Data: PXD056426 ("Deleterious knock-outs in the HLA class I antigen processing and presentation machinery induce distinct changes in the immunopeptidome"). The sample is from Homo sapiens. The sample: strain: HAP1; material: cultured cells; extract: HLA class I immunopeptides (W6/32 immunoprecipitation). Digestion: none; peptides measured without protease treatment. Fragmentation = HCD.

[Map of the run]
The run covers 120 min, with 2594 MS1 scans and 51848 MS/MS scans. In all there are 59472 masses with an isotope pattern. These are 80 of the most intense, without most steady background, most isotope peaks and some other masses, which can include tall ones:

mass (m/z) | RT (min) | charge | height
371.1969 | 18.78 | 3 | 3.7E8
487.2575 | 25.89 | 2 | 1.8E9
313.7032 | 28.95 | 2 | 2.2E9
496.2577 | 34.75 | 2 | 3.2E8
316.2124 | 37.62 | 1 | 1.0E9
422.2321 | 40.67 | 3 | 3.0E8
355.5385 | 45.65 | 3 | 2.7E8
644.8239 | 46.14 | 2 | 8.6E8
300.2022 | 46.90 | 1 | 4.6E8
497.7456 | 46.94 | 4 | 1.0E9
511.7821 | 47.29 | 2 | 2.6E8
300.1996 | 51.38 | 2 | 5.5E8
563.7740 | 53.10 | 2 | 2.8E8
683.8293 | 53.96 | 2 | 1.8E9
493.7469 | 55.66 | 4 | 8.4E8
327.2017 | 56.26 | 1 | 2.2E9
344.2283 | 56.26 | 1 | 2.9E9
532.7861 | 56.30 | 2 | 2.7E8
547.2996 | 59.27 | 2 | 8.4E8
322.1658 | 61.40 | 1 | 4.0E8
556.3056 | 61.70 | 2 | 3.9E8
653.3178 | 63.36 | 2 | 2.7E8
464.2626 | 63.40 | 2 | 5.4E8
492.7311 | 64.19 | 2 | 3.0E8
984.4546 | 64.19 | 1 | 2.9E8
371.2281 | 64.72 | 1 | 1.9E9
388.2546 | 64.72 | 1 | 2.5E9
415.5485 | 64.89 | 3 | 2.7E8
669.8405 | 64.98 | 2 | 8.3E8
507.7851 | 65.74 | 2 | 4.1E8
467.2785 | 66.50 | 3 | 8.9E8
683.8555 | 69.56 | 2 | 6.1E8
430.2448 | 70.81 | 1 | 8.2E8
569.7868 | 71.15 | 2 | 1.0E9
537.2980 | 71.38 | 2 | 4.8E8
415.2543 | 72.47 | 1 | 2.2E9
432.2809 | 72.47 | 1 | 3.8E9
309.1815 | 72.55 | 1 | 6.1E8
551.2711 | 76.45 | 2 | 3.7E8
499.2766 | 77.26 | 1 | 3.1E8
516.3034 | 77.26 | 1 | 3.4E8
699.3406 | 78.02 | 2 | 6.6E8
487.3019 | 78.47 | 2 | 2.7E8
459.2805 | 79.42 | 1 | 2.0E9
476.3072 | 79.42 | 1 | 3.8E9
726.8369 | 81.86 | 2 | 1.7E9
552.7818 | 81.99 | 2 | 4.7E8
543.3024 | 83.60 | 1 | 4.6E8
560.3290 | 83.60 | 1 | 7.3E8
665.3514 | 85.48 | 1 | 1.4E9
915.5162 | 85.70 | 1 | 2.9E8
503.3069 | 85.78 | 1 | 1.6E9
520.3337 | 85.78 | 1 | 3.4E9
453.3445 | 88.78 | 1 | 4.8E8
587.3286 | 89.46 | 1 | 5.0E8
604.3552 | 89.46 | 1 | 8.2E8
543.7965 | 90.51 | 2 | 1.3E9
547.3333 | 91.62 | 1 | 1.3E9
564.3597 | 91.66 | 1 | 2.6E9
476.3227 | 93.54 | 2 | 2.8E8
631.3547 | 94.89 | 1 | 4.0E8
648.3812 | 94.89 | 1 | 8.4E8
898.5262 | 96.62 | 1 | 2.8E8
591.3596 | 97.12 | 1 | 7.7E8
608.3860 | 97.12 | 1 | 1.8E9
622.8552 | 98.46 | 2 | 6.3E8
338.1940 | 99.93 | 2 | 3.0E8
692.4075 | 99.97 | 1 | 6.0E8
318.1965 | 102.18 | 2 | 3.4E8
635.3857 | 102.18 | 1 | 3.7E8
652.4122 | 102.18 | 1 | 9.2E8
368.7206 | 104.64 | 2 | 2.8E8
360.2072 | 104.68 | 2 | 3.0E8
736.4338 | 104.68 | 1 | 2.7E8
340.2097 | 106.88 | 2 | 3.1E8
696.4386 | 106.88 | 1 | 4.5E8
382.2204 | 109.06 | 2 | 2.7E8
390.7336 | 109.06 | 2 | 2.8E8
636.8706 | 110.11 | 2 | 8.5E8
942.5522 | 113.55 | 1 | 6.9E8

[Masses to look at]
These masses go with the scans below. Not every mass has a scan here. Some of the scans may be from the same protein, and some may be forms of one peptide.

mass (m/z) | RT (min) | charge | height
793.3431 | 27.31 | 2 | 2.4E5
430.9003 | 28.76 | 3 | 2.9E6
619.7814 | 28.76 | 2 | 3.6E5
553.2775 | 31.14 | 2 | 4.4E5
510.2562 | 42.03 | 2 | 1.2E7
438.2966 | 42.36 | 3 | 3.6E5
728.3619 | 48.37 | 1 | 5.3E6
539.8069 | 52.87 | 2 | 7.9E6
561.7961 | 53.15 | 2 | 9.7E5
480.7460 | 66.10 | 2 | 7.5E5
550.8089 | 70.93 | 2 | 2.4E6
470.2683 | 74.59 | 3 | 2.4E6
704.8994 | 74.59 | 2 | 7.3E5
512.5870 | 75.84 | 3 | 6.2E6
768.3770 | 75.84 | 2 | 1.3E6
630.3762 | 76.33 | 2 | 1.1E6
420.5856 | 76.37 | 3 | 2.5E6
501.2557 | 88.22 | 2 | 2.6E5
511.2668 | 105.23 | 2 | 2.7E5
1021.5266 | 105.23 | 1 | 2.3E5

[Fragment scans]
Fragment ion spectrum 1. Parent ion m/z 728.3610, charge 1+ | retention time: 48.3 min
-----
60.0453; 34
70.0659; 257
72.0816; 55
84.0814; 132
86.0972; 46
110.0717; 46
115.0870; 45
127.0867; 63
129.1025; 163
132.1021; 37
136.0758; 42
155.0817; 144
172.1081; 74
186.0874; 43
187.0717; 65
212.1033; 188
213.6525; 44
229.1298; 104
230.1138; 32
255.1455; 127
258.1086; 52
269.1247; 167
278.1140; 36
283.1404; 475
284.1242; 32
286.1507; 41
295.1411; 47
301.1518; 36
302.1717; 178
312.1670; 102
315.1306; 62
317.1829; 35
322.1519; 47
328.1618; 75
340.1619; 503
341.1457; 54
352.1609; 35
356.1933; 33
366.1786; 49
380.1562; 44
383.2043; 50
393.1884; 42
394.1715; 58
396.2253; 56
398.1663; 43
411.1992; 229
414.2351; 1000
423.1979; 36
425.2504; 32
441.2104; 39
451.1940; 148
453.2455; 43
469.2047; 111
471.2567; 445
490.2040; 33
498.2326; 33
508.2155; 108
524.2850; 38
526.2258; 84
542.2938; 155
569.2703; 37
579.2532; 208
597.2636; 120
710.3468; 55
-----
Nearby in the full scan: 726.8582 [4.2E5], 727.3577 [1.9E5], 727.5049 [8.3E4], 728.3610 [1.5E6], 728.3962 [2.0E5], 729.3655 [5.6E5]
Plausible peptides:
1) GEAGPGGAL, 0.99
Protein: Zinc finger protein 219 (ZNF219, Q9P2Y4)
What each peak is:
| m/z | ion |
|---|---|
| 70.07 | imm(P) |
| 86.10 | imm(L/I) |
| 127.09 | int. GP-28 |
| 132.10 | y1 |
| 155.08 | int. GP |
| 186.09 | int. GGA |
| 187.07 | b2 |
| 212.10 | int. GPG |
| 230.11 | a3 |
| 258.11 | b3 |
| 269.12 | int. GPGG |
| 283.14 | int. AGPG |
| 315.13 | b4 |
| 317.18 | y4 |
| 394.17 | b5-18 |
| 414.24 | y5 |
| 441.21 | a6 |
| 451.19 | b6-18 |
| 469.20 | b6 |
| 471.26 | y6 |
| 498.23 | a7 |
| 508.22 | b7-18 |
| 526.23 | b7 |
| 542.29 | y7 |
| 569.27 | a8 |
| 579.25 | b8-18 |
| 597.26 | b8 |
| 710.35 | precursor-18 |

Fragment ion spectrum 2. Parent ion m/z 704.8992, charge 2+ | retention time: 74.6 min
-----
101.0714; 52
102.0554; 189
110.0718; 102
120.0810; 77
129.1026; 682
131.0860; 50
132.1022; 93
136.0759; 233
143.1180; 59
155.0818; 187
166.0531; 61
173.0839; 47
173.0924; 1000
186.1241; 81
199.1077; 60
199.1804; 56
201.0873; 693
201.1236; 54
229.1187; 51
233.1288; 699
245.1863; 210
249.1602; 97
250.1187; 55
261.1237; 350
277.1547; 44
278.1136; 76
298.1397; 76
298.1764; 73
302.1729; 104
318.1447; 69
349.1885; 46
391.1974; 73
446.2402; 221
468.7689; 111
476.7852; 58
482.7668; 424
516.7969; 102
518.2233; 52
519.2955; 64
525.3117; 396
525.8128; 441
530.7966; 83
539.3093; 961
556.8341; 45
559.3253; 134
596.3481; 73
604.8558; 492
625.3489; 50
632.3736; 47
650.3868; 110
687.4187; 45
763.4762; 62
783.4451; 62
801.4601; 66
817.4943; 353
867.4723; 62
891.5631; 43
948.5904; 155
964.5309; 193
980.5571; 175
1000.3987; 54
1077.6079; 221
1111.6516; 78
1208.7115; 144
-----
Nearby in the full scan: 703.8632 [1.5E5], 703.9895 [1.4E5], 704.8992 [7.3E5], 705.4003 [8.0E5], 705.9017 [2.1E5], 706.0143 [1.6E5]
Plausible peptides:
1) AEPYGKIKNYIL, 0.99
Protein: Matrin-3 (MATR3, P43243)
What each peak is:
| m/z | ion |
|---|---|
| 102.06 | imm(E) |
| 132.10 | y1 |
| 136.08 | imm(Y) |
| 173.09 | a2 |
| 201.09 | b2 |
| 245.19 | y2 |
| 298.14 | b3 |
| 318.14 | int. PYG |
| 349.19 | int. YGK |
| 391.20 | int. NYI |
| 446.24 | int. PYGK |
| 518.22 | b5 |
| 519.30 | int. IKNY |
| 559.33 | int. PYGKI |
| 596.35 | y10-17^2 |
| 604.86 | y10^2 |
| 650.39 | y5 |
| 687.42 | int. PYGKIK |
| 763.48 | y6 |
| 891.56 | y7 |
| 948.59 | y8 |
| 1111.65 | y9 |
| 1208.71 | y10 |

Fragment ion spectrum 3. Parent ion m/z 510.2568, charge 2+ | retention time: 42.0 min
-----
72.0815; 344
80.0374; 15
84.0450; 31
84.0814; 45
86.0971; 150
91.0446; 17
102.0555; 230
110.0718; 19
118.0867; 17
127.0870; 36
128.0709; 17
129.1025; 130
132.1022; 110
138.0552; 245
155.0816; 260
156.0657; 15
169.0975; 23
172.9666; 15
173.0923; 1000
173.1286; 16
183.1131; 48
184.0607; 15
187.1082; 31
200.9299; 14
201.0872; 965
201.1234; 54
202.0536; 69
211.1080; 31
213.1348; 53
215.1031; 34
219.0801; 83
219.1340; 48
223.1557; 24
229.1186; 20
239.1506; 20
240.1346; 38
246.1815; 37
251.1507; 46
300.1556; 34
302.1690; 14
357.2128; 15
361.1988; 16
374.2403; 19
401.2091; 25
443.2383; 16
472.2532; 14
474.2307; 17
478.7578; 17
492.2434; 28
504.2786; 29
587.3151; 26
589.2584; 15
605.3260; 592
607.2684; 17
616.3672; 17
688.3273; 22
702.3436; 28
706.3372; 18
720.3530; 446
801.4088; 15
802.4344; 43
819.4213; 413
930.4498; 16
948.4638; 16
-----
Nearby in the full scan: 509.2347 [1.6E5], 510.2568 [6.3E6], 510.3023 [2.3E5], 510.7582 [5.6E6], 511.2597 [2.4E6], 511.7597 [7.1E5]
Plausible peptides:
1) AEVDTRESL, 0.99
Protein: RNA helicase aquarius (AQR, O60306)
What each peak is:
| m/z | ion |
|---|---|
| 72.08 | imm(V) |
| 84.05 | imm(E-18) |
| 86.10 | imm(L/I) |
| 102.06 | imm(E) |
| 132.10 | y1 |
| 173.09 | a2 |
| 187.11 | int. VD-28 |
| 201.09 | b2 |
| 201.12 | y2-18 |
| 211.11 | int. EV-18 |
| 215.10 | int. VD |
| 219.13 | y2 |
| 229.12 | int. EV |
| 300.16 | b3 |
| 401.21 | y7-18^2 |
| 472.25 | int. VDTR |
| 474.23 | int. TRES |
| 504.28 | y4 |
| 587.32 | y5-18 |
| 605.33 | y5 |
| 702.34 | y6-18 |
| 720.35 | y6 |
| 801.41 | y7-18 |
| 819.42 | y7 |
| 930.45 | y8-18 |
| 948.46 | y8 |

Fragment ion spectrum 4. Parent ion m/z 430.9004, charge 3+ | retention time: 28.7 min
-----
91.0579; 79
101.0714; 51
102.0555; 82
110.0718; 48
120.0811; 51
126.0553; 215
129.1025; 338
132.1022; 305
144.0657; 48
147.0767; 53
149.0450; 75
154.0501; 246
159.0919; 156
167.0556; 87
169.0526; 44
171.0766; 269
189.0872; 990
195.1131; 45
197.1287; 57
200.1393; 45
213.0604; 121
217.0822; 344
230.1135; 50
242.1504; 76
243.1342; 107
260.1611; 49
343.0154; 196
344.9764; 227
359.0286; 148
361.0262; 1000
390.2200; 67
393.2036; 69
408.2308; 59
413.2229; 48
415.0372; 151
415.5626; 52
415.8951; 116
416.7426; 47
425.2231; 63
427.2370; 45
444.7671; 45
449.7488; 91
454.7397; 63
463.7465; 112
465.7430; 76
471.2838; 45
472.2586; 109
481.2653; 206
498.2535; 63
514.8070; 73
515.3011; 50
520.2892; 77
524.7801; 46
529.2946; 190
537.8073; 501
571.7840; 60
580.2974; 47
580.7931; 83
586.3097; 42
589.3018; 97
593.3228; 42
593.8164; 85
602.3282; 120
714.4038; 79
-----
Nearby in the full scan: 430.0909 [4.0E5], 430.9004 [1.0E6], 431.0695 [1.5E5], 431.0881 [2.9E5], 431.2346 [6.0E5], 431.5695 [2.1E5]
Plausible peptides:
1) SEWRKDKTQL, 0.99
Protein: Lysine-specific histone demethylase 2 (KDM1B, Q8NB78)
What each peak is:
| m/z | ion |
|---|---|
| 101.07 | imm(Q) |
| 102.06 | imm(E) |
| 132.10 | y1 |
| 159.09 | imm(W) |
| 189.09 | a2 |
| 217.08 | b2 |
| 242.15 | y2-18 |
| 243.13 | y2-17 |
| 260.16 | y2 |
| 425.22 | precursor-17^3 |
| 444.77 | y7^2 |
| 465.74 | b7^2 |
| 471.28 | int. WRK |
| 529.29 | y8-17^2 |
| 537.81 | y8^2 |
| 571.78 | b9-17^2 |
| 580.30 | b9^2 |
| 586.31 | int. WRKD |
| 593.32 | y9-18^2 |
| 593.82 | y9-17^2 |
| 602.33 | y9^2 |

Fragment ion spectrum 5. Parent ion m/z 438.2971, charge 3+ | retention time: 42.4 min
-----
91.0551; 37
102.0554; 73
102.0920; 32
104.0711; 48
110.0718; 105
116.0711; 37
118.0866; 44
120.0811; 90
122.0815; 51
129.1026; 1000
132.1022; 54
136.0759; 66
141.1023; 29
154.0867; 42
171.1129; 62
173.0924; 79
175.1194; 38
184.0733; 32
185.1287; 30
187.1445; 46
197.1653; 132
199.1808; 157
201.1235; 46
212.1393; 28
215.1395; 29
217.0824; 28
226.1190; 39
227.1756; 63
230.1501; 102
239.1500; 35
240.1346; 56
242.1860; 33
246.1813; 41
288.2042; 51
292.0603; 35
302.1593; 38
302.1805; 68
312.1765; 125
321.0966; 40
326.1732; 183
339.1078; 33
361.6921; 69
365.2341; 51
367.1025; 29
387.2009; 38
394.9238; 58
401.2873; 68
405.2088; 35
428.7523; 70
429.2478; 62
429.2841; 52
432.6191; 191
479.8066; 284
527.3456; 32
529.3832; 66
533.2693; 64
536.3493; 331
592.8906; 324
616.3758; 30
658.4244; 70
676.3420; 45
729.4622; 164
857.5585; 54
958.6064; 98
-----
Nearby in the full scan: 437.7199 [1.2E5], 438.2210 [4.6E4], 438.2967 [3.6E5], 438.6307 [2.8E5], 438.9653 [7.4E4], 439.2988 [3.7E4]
Plausible peptides:
1) KLITKAEKIRL, 0.99
Protein: La-related protein 7 (LARP7, Q4G0J3)
What each peak is:
| m/z | ion |
|---|---|
| 102.06 | imm(E) |
| 132.10 | y1 |
| 242.19 | b2 |
| 288.20 | y2 |
| 365.23 | y6^2 |
| 401.29 | y3 |
| 429.28 | y7^2 |
| 432.62 | precursor-17^3 |
| 479.81 | y8^2 |
| 527.35 | y9-18^2 |
| 529.38 | y4 |
| 536.35 | y9^2 |
| 592.89 | y10^2 |
| 658.42 | y5 |
| 729.46 | y6 |
| 857.56 | y7 |
| 958.61 | y8 |

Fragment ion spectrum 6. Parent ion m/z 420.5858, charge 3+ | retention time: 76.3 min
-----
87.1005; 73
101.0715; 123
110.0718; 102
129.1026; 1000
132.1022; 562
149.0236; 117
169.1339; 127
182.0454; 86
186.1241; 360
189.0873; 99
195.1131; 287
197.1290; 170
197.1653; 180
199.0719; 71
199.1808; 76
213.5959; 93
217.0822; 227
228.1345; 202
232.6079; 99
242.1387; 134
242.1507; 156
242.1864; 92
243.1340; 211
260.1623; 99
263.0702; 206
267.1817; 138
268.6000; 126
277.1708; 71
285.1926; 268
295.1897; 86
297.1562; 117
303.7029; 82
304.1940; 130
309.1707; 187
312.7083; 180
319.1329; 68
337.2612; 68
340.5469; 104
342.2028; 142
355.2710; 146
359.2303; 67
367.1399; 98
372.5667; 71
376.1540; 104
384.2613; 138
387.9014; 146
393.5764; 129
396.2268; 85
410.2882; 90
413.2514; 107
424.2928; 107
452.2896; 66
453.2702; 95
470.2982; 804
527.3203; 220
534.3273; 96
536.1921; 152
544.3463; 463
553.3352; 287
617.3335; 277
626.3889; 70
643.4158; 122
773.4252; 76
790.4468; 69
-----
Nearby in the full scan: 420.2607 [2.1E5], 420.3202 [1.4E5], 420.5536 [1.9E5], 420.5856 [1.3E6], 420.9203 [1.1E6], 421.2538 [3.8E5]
Plausible peptides:
1) KLLDM[Oxidation]VGKVQI, 0.99
Protein: GTP-binding protein Rheb (RHEB, Q15382)
What each peak is:
| m/z | ion |
|---|---|
| 101.07 | imm(Q) |
| 132.10 | y1 |
| 169.13 | b3-18^2 |
| 242.15 | y2-18 |
| 242.19 | b2 |
| 243.13 | y2-17 |
| 260.16 | y2 |
| 285.19 | int. VGK |
| 309.17 | b5^2 |
| 337.26 | b3-18 |
| 342.20 | y3-17 |
| 355.27 | b3 |
| 359.23 | y3 |
| 376.15 | int. LDM[Oxidation] |
| 384.26 | int. VGKV |
| 413.25 | int. GKVQ |
| 452.29 | b4-18 |
| 453.27 | b4-17 |
| 470.30 | b4 |
| 527.32 | y5-17 |
| 544.35 | y5 |
| 553.34 | b5-64 |
| 617.33 | b5 |
| 626.39 | y6-17 |
| 643.42 | y6 |
| 773.43 | b7 |
| 790.45 | y7 |

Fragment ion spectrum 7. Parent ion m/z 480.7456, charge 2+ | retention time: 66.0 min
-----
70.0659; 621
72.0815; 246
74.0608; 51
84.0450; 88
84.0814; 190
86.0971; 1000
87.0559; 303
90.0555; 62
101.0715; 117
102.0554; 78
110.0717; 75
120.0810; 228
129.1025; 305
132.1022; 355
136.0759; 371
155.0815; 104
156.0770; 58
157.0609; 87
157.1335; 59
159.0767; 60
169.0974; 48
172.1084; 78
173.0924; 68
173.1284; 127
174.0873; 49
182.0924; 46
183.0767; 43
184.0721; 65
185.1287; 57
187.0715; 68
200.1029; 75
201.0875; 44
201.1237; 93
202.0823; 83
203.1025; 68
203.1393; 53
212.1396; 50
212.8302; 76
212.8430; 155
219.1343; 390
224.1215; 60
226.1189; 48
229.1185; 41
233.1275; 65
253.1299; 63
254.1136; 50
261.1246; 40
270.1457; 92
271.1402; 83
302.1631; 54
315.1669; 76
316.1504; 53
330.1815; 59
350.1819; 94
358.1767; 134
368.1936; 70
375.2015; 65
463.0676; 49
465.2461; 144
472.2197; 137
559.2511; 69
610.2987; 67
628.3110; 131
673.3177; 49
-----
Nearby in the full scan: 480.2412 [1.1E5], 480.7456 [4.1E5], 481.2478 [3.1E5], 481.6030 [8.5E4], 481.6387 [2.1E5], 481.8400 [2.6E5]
Plausible peptides:
1) QAAPPYNSL, 0.99
Protein: Ataxin-7-like protein 1 (ATXN7L1, Q9ULK2)
What each peak is:
| m/z | ion |
|---|---|
| 70.07 | imm(P) |
| 84.05 | imm(Q-17) |
| 86.10 | imm(L/I) |
| 87.06 | imm(N) |
| 101.07 | a1 |
| 132.10 | y1 |
| 136.08 | imm(Y) |
| 169.10 | int. AP |
| 172.11 | a2 |
| 174.09 | int. NS-28 |
| 182.09 | b2-18 |
| 183.08 | b2-17 |
| 184.07 | int. NS-18 |
| 200.10 | b2 |
| 201.12 | y2-18 |
| 202.08 | int. NS |
| 219.13 | y2 |
| 233.13 | int. PY-28 |
| 253.13 | b3-18 |
| 254.11 | b3-17 |
| 261.12 | int. PY |
| 271.14 | b3 |
| 315.17 | y3-18 |
| 316.15 | y3-17 |
| 350.18 | b4-18 |
| 358.18 | int. PPY |
| 368.19 | b4 |
| 465.25 | b5 |
| 472.22 | int. PPYN |
| 559.25 | int. PPYNS |
| 610.30 | b6-18 |
| 628.31 | b6 |
| 673.32 | y6-17 |

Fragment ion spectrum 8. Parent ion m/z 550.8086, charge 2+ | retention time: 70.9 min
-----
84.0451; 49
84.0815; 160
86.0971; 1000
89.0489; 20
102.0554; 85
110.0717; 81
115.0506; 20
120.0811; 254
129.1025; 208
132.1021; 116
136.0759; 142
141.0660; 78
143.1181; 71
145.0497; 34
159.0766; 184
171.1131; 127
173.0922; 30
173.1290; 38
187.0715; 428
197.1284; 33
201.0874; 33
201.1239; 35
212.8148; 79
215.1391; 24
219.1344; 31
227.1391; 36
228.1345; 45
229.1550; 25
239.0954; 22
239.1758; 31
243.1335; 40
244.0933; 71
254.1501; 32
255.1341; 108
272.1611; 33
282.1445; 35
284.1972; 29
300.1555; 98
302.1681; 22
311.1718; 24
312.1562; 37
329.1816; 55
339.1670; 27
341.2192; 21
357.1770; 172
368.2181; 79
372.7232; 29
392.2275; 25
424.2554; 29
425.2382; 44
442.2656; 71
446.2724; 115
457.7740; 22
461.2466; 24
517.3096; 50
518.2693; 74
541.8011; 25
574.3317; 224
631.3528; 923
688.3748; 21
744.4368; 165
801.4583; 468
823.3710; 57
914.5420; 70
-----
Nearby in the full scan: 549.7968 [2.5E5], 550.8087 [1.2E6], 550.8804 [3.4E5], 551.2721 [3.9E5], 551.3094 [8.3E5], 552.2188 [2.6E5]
Plausible peptides:
1) GELGLGGAGTRL, 0.99
Protein: Nuclear protein AMMECR1 (AMMECR1, Q9Y4X0)
What each peak is:
| m/z | ion |
|---|---|
| 84.05 | imm(E-18) |
| 86.10 | imm(L/I) |
| 102.06 | imm(E) |
| 115.05 | int. GG |
| 132.10 | y1 |
| 143.12 | int. LG-28 |
| 159.08 | a2 |
| 171.11 | int. LG |
| 187.07 | b2 |
| 215.14 | int. EL-28 |
| 228.13 | int. GLG |
| 243.13 | int. EL |
| 272.16 | a3 |
| 282.14 | b3-18 |
| 284.20 | int. LGL |
| 300.16 | b3 |
| 329.18 | a4 |
| 339.17 | b4-18 |
| 341.22 | int. LGLG |
| 357.18 | b4 |
| 372.72 | y8^2 |
| 392.23 | y9-18^2 |
| 446.27 | y4 |
| 457.77 | y10^2 |
| 517.31 | y5 |
| 541.80 | precursor-18^2 |
| 574.33 | y6 |
| 631.35 | y7 |
| 744.44 | y8 |
| 801.46 | y9 |
| 914.54 | y10 |

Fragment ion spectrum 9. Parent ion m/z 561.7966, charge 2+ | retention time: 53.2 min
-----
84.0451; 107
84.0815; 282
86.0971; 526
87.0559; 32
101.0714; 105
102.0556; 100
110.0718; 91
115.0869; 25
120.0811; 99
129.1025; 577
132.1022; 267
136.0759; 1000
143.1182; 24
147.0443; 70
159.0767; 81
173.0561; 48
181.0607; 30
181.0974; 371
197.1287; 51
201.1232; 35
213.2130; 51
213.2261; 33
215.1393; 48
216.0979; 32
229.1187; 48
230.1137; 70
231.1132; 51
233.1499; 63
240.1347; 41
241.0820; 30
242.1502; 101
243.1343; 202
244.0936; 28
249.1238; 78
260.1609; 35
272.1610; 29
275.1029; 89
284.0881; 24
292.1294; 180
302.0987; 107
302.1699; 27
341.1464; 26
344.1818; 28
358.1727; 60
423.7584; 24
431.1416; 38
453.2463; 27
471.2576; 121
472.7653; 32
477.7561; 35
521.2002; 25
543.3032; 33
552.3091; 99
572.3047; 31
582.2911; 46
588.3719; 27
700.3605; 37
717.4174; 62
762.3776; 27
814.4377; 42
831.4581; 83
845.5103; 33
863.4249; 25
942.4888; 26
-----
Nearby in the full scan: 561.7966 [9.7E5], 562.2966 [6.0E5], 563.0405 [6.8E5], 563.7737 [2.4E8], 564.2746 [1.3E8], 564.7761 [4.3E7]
Plausible peptides:
1) YQNDKITQL, 0.99
Protein: T-box transcription factor TBX3 (TBX3, O15119) (or a close relative)
What each peak is:
| m/z | ion |
|---|---|
| 84.05 | imm(Q-17) |
| 84.08 | imm(K-17) |
| 86.10 | imm(L/I) |
| 87.06 | imm(N) |
| 101.07 | imm(Q) |
| 132.10 | y1 |
| 136.08 | imm(Y) |
| 197.13 | int. IT-18 |
| 215.14 | int. IT |
| 230.11 | int. TQ |
| 242.15 | y2-18 |
| 243.13 | y2-17 |
| 260.16 | y2 |
| 275.10 | b2-17 |
| 292.13 | b2 |
| 344.18 | y3-17 |
| 358.17 | int. NDK |
| 471.26 | y8-18^2 |
| 521.20 | b4 |
| 717.42 | y6 |
| 762.38 | b6 |
| 814.44 | y7-17 |
| 831.46 | y7 |
| 863.42 | b7 |
| 942.49 | y8-17 |

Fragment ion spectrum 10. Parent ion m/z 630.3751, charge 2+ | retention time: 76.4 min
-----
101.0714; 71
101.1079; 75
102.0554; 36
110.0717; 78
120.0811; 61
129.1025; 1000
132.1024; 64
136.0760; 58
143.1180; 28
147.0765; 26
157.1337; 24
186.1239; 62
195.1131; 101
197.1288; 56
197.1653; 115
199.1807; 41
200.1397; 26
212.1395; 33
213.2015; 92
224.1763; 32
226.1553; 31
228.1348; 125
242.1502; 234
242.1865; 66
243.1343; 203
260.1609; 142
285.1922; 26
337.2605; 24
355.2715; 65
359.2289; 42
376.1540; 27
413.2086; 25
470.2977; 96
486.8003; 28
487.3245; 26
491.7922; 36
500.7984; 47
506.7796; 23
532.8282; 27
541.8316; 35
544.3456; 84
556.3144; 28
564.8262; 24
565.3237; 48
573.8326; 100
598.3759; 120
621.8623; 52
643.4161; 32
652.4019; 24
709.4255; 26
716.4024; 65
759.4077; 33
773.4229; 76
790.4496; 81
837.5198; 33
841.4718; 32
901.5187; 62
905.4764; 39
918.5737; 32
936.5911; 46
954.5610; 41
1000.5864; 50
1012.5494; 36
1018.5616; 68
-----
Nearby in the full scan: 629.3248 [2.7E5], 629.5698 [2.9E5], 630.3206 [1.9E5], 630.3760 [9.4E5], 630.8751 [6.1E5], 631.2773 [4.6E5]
Same neutral mass as scan 6, in a different charge state and at about the same time. The peaks in common include that scan's b4, b7, y1, y2, y3, y5, y6 and y7.
Plausible peptides:
1) KLLDM[Oxidation]VGKVQI, 0.99
Protein: GTP-binding protein Rheb (RHEB, Q15382)
What each peak is:
| m/z | ion |
|---|---|
| 101.07 | imm(Q) |
| 101.11 | a1 |
| 132.10 | y1 |
| 224.18 | b2-18 |
| 242.15 | y2-18 |
| 242.19 | b2 |
| 243.13 | y2-17 |
| 260.16 | y2 |
| 285.19 | int. VGK |
| 337.26 | b3-18 |
| 355.27 | b3 |
| 359.23 | y3 |
| 376.15 | int. LDM[Oxidation] |
| 470.30 | b4 |
| 487.32 | y4 |
| 491.79 | b9-18^2 |
| 500.80 | b9^2 |
| 544.35 | y5 |
| 556.31 | b10-17^2 |
| 564.83 | b10^2 |
| 598.38 | precursor-64^2 |
| 621.86 | precursor-17^2 |
| 643.42 | y6 |
| 652.40 | b6-64 |
| 709.43 | b7-64 |
| 716.40 | b6 |
| 773.42 | b7 |
| 790.45 | y7 |
| 837.52 | b8-64 |
| 901.52 | b8 |
| 905.48 | y8 |
| 936.59 | b9-64 |
| 954.56 | y9-64 |
| 1000.59 | b9 |
| 1018.56 | y9 |

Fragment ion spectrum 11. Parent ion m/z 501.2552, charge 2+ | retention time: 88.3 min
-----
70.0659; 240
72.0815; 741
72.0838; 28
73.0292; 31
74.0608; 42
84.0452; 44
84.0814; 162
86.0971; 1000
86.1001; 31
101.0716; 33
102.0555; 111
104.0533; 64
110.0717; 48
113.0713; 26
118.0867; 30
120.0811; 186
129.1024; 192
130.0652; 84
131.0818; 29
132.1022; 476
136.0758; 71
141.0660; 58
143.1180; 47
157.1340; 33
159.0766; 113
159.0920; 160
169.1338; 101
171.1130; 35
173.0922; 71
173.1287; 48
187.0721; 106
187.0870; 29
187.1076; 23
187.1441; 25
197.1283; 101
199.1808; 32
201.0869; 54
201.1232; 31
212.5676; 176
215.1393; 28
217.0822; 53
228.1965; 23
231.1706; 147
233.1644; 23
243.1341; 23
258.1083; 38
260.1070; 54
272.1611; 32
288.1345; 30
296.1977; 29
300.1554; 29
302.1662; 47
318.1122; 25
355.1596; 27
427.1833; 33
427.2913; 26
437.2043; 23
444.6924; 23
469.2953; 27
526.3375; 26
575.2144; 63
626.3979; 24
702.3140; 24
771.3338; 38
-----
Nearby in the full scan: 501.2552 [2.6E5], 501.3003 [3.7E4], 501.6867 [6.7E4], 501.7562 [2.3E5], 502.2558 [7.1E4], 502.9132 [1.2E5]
Plausible peptides:
1) GEMQEPVVL, 0.98
Protein: Exostosin-like 3 (EXTL3, O43909)
What each peak is:
| m/z | ion |
|---|---|
| 70.07 | imm(P) |
| 72.08 | imm(V) |
| 84.05 | imm(E-18) |
| 86.10 | imm(L/I) |
| 101.07 | imm(Q) |
| 102.06 | imm(E) |
| 104.05 | imm(M) |
| 132.10 | y1 |
| 159.08 | a2 |
| 169.13 | int. PV-28 |
| 187.07 | b2 |
| 197.13 | int. PV |
| 231.17 | y2 |
| 258.11 | int. QE |
| 260.11 | int. MQ |
| 296.20 | int. PVV |
| 318.11 | b3 |
| 355.16 | int. QEP |
| 427.29 | y4 |
| 575.21 | b5 |
| 771.33 | b7 |

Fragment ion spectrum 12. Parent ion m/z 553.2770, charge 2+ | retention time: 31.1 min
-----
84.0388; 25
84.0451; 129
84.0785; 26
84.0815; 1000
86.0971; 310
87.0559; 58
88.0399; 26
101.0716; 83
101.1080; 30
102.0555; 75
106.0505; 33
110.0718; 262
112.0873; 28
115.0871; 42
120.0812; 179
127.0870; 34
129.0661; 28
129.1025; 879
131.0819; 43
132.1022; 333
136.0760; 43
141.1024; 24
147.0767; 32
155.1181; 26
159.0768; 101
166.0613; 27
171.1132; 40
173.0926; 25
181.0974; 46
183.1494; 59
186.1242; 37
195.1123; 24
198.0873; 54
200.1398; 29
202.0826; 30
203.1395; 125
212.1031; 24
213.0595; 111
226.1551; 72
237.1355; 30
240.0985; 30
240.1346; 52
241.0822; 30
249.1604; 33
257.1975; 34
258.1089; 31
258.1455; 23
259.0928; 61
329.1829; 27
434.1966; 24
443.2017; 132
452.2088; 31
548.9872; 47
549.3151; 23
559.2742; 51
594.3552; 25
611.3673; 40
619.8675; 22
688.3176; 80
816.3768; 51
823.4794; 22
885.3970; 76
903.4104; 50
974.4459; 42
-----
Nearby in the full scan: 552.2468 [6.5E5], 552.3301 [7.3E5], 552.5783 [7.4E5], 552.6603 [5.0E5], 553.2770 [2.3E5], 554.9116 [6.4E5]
Plausible peptides:
1) KEATEEQSAL, 0.99
Protein: Serine/threonine-protein kinase tousled-like 2 (TLK2, Q86UE8)
What each peak is:
| m/z | ion |
|---|---|
| 84.05 | imm(E-18) |
| 84.08 | imm(K-17) |
| 86.10 | imm(L/I) |
| 101.07 | imm(Q) |
| 101.11 | a1 |
| 102.06 | imm(E) |
| 132.10 | y1 |
| 203.14 | y2 |
| 240.13 | b2-18 |
| 258.15 | b2 |
| 329.18 | b3 |
| 443.20 | b8-18^2 |
| 452.21 | b8^2 |
| 559.27 | b5 |
| 688.32 | b6 |
| 816.38 | b7 |
| 885.40 | b8-18 |
| 903.41 | b8 |
| 974.45 | b9 |

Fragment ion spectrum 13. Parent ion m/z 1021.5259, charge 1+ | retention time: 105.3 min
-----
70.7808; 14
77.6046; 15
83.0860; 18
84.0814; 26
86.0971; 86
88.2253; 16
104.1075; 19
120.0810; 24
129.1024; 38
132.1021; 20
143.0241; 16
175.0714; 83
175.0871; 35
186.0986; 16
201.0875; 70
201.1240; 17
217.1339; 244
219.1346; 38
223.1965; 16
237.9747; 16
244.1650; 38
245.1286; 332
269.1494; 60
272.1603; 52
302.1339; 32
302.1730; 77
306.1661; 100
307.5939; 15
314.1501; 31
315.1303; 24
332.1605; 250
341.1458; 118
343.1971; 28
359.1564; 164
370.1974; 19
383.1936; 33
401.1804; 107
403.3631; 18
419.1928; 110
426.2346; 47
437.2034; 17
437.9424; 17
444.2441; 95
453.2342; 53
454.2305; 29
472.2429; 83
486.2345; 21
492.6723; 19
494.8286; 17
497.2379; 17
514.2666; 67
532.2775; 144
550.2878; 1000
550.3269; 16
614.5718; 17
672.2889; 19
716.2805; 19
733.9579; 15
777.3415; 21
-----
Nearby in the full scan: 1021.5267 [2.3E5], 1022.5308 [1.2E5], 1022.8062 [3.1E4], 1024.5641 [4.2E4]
Plausible peptides:
1) AETGIPFSSL, 0.99
Protein: T-box transcription factor TBX3 (TBX3, O15119)
What each peak is:
| m/z | ion |
|---|---|
| 86.10 | imm(L/I) |
| 120.08 | imm(F) |
| 132.10 | y1 |
| 175.07 | int. SS |
| 201.09 | b2 |
| 201.12 | y2-18 |
| 217.13 | int. PF-28 |
| 219.13 | y2 |
| 245.13 | int. PF |
| 272.16 | int. TGI |
| 302.13 | b3 |
| 306.17 | y3 |
| 314.15 | int. PFS-18 |
| 332.16 | int. PFS |
| 359.16 | b4 |
| 419.19 | int. PFSS |
| 444.24 | a5 |
| 453.23 | y4 |
| 454.23 | b5-18 |
| 472.24 | b5 |
| 532.28 | y5-18 |
| 550.29 | y5 |

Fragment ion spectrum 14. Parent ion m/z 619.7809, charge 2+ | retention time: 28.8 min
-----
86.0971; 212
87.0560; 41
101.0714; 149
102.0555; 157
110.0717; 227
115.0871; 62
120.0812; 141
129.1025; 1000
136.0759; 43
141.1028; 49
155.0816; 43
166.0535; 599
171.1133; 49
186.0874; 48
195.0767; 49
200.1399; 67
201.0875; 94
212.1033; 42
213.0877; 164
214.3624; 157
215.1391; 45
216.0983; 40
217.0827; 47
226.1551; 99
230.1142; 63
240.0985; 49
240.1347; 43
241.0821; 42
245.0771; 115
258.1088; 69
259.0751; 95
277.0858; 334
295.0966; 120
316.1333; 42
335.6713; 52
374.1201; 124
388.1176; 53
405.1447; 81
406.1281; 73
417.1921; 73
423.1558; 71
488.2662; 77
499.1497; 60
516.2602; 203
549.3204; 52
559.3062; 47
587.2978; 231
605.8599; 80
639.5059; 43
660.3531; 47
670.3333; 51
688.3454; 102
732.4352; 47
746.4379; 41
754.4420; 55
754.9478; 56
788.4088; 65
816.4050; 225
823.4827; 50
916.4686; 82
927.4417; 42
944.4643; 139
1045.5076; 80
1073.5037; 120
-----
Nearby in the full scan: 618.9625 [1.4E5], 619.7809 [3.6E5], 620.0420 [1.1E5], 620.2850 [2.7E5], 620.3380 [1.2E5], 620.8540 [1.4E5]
Plausible peptides:
1) REMVATQQEM[Oxidation], 0.99
Protein: NADH dehydrogenase [ubiquinone] 1 beta subcomplex subunit 7 (NDUFB7, P17568)
What each peak is:
| m/z | ion |
|---|---|
| 101.07 | imm(Q) |
| 102.06 | imm(E) |
| 166.05 | y1 |
| 277.09 | y2-18 |
| 295.10 | y2 |
| 335.67 | b6-18^2 |
| 405.14 | y3-18 |
| 406.13 | y3-17 |
| 417.19 | b3 |
| 423.16 | y3 |
| 488.27 | a4 |
| 516.26 | b4 |
| 559.31 | a5 |
| 587.30 | b5 |
| 660.35 | a6 |
| 670.33 | b6-18 |
| 688.35 | b6 |
| 788.41 | a7 |
| 816.41 | b7 |
| 916.47 | a8 |
| 927.44 | b8-17 |
| 944.46 | b8 |
| 1045.51 | a9 |
| 1073.50 | b9 |

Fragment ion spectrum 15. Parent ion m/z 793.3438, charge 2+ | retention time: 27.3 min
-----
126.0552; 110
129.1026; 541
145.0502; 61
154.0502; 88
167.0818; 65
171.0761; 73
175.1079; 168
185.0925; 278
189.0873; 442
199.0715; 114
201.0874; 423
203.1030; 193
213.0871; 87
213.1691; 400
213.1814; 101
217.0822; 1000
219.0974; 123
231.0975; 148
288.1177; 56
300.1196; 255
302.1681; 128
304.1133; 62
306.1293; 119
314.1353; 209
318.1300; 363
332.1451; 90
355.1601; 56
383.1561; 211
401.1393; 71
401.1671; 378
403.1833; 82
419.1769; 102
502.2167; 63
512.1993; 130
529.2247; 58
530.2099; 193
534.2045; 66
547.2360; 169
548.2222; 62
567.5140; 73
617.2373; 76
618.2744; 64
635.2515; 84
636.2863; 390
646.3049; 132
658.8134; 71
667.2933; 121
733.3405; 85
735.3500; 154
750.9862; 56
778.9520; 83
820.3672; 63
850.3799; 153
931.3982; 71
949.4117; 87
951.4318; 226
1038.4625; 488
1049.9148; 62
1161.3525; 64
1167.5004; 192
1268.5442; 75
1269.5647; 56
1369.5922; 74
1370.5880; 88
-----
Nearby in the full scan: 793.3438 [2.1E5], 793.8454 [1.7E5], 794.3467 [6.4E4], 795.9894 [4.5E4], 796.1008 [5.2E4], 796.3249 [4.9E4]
Plausible peptides:
1) SETTESTDVKDSSEA, 0.99
Protein: N-alpha-acetyltransferase 10 (NAA10, P41227)
What each peak is:
| m/z | ion |
|---|---|
| 175.11 | int. TT-28 |
| 185.09 | int. TT-18 |
| 189.09 | a2 |
| 199.07 | b2-18 |
| 201.09 | y2-18 |
| 203.10 | int. TT |
| 213.09 | int. ET-18 |
| 217.08 | b2 |
| 219.10 | y2 |
| 231.10 | int. ET |
| 288.12 | y3-18 |
| 300.12 | b3-18 |
| 304.11 | int. STD |
| 306.13 | y3 |
| 314.14 | int. ETT-18 |
| 318.13 | b3 |
| 332.15 | int. ETT |
| 401.17 | b4-18 |
| 403.18 | int. STDV |
| 419.18 | b4 |
| 530.21 | b5-18 |
| 548.22 | b5 |
| 617.24 | b6-18 |
| 618.27 | y6-18 |
| 635.25 | b6 |
| 636.29 | y6 |
| 735.35 | y7 |
| 850.38 | y8 |
| 951.43 | y9 |
| 1038.46 | y10 |
| 1167.50 | y11 |
| 1268.54 | y12 |
| 1369.59 | y13 |
| 1370.59 | y13 isotope |

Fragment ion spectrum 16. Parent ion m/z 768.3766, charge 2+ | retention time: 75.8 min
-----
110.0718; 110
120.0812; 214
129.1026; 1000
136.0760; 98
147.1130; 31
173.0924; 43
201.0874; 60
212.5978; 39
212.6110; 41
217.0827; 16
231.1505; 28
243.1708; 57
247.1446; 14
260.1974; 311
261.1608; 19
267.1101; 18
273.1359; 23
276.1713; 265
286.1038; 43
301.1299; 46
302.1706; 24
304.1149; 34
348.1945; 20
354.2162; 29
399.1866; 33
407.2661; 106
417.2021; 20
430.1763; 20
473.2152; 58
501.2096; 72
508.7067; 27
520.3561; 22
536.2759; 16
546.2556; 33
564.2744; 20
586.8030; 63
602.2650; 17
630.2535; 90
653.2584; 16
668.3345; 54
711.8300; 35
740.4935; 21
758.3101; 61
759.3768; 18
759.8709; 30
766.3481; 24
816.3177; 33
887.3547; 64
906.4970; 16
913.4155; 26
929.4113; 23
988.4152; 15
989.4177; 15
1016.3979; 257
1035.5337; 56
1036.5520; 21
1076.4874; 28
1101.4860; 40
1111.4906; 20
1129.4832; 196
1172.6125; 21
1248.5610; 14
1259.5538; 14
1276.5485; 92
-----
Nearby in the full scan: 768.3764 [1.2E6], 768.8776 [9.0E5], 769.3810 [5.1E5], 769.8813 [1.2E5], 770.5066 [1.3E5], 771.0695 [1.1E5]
Plausible peptides:
1) AEYHEQEEIFKL, 0.99
Protein: Serine/threonine-protein kinase tousled-like 2 (TLK2, Q86UE8) (or a close relative)
What each peak is:
| m/z | ion |
|---|---|
| 110.07 | imm(H) |
| 120.08 | imm(F) |
| 136.08 | imm(Y) |
| 173.09 | a2 |
| 201.09 | b2 |
| 243.17 | y2-17 |
| 260.20 | y2 |
| 261.16 | int. IF |
| 267.11 | int. HE |
| 273.14 | int. YH-28 |
| 276.17 | int. FK |
| 301.13 | int. YH |
| 407.27 | y3 |
| 430.18 | int. EYH |
| 473.22 | a4 |
| 501.21 | b4 |
| 508.71 | b8^2 |
| 520.36 | y4 |
| 586.80 | y9^2 |
| 630.25 | b5 |
| 668.33 | y10^2 |
| 758.31 | b6 |
| 887.35 | b7 |
| 906.50 | y7 |
| 1016.40 | b8 |
| 1035.53 | y8 |
| 1101.49 | a9 |
| 1129.48 | b9 |
| 1248.56 | a10 |
| 1276.55 | b10 |

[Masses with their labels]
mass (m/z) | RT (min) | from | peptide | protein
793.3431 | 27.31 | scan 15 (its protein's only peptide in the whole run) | SETTESTDVKDSSEA | NAA10 (rests on one peptide)
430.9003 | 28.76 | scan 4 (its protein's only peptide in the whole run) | SEWRKDKTQL | KDM1B (rests on one peptide)
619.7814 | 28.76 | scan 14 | REMVATQQEM[Oxidation] | NDUFB7
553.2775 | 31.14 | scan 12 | KEATEEQSAL | TLK2
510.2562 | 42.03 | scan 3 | AEVDTRESL | AQR
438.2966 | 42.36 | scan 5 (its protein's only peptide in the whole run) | KLITKAEKIRL | LARP7 (rests on one peptide)
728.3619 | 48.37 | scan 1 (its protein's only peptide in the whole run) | GEAGPGGAL | ZNF219 (rests on one peptide)
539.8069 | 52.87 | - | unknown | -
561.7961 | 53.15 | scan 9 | YQNDKITQL | TBX3 (or a close relative)
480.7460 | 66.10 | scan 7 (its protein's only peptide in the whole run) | QAAPPYNSL | ATXN7L1 (rests on one peptide)
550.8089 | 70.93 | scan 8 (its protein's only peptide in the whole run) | GELGLGGAGTRL | AMMECR1 (rests on one peptide)
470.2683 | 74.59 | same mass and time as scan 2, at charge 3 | AEPYGKIKNYIL | MATR3
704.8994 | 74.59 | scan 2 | AEPYGKIKNYIL | MATR3
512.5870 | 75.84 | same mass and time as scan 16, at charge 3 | AEYHEQEEIFKL | TLK2 (or a close relative)
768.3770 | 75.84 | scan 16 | AEYHEQEEIFKL | TLK2 (or a close relative)
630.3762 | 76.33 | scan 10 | KLLDM[Oxidation]VGKVQI | RHEB
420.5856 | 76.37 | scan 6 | KLLDM[Oxidation]VGKVQI | RHEB
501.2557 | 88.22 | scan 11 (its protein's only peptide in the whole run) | GEMQEPVVL | EXTL3 (rests on one peptide)
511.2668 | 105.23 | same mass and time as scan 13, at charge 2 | AETGIPFSSL | TBX3
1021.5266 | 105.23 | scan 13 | AETGIPFSSL | TBX3

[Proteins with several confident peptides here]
- Scans 9 and 13: 2 peptides of T-box transcription factor TBX3 (TBX3, O15119). These scans cover residues 72-81 and 284-292 of its 743 residues. 1 of the peptides could also come from a close relative.
- Scans 12 and 16: 2 peptides of Serine/threonine-protein kinase tousled-like 2 (TLK2, Q86UE8). These scans cover residues 137-146 and 400-411 of its 772 residues. 1 of the peptides could also come from a close relative.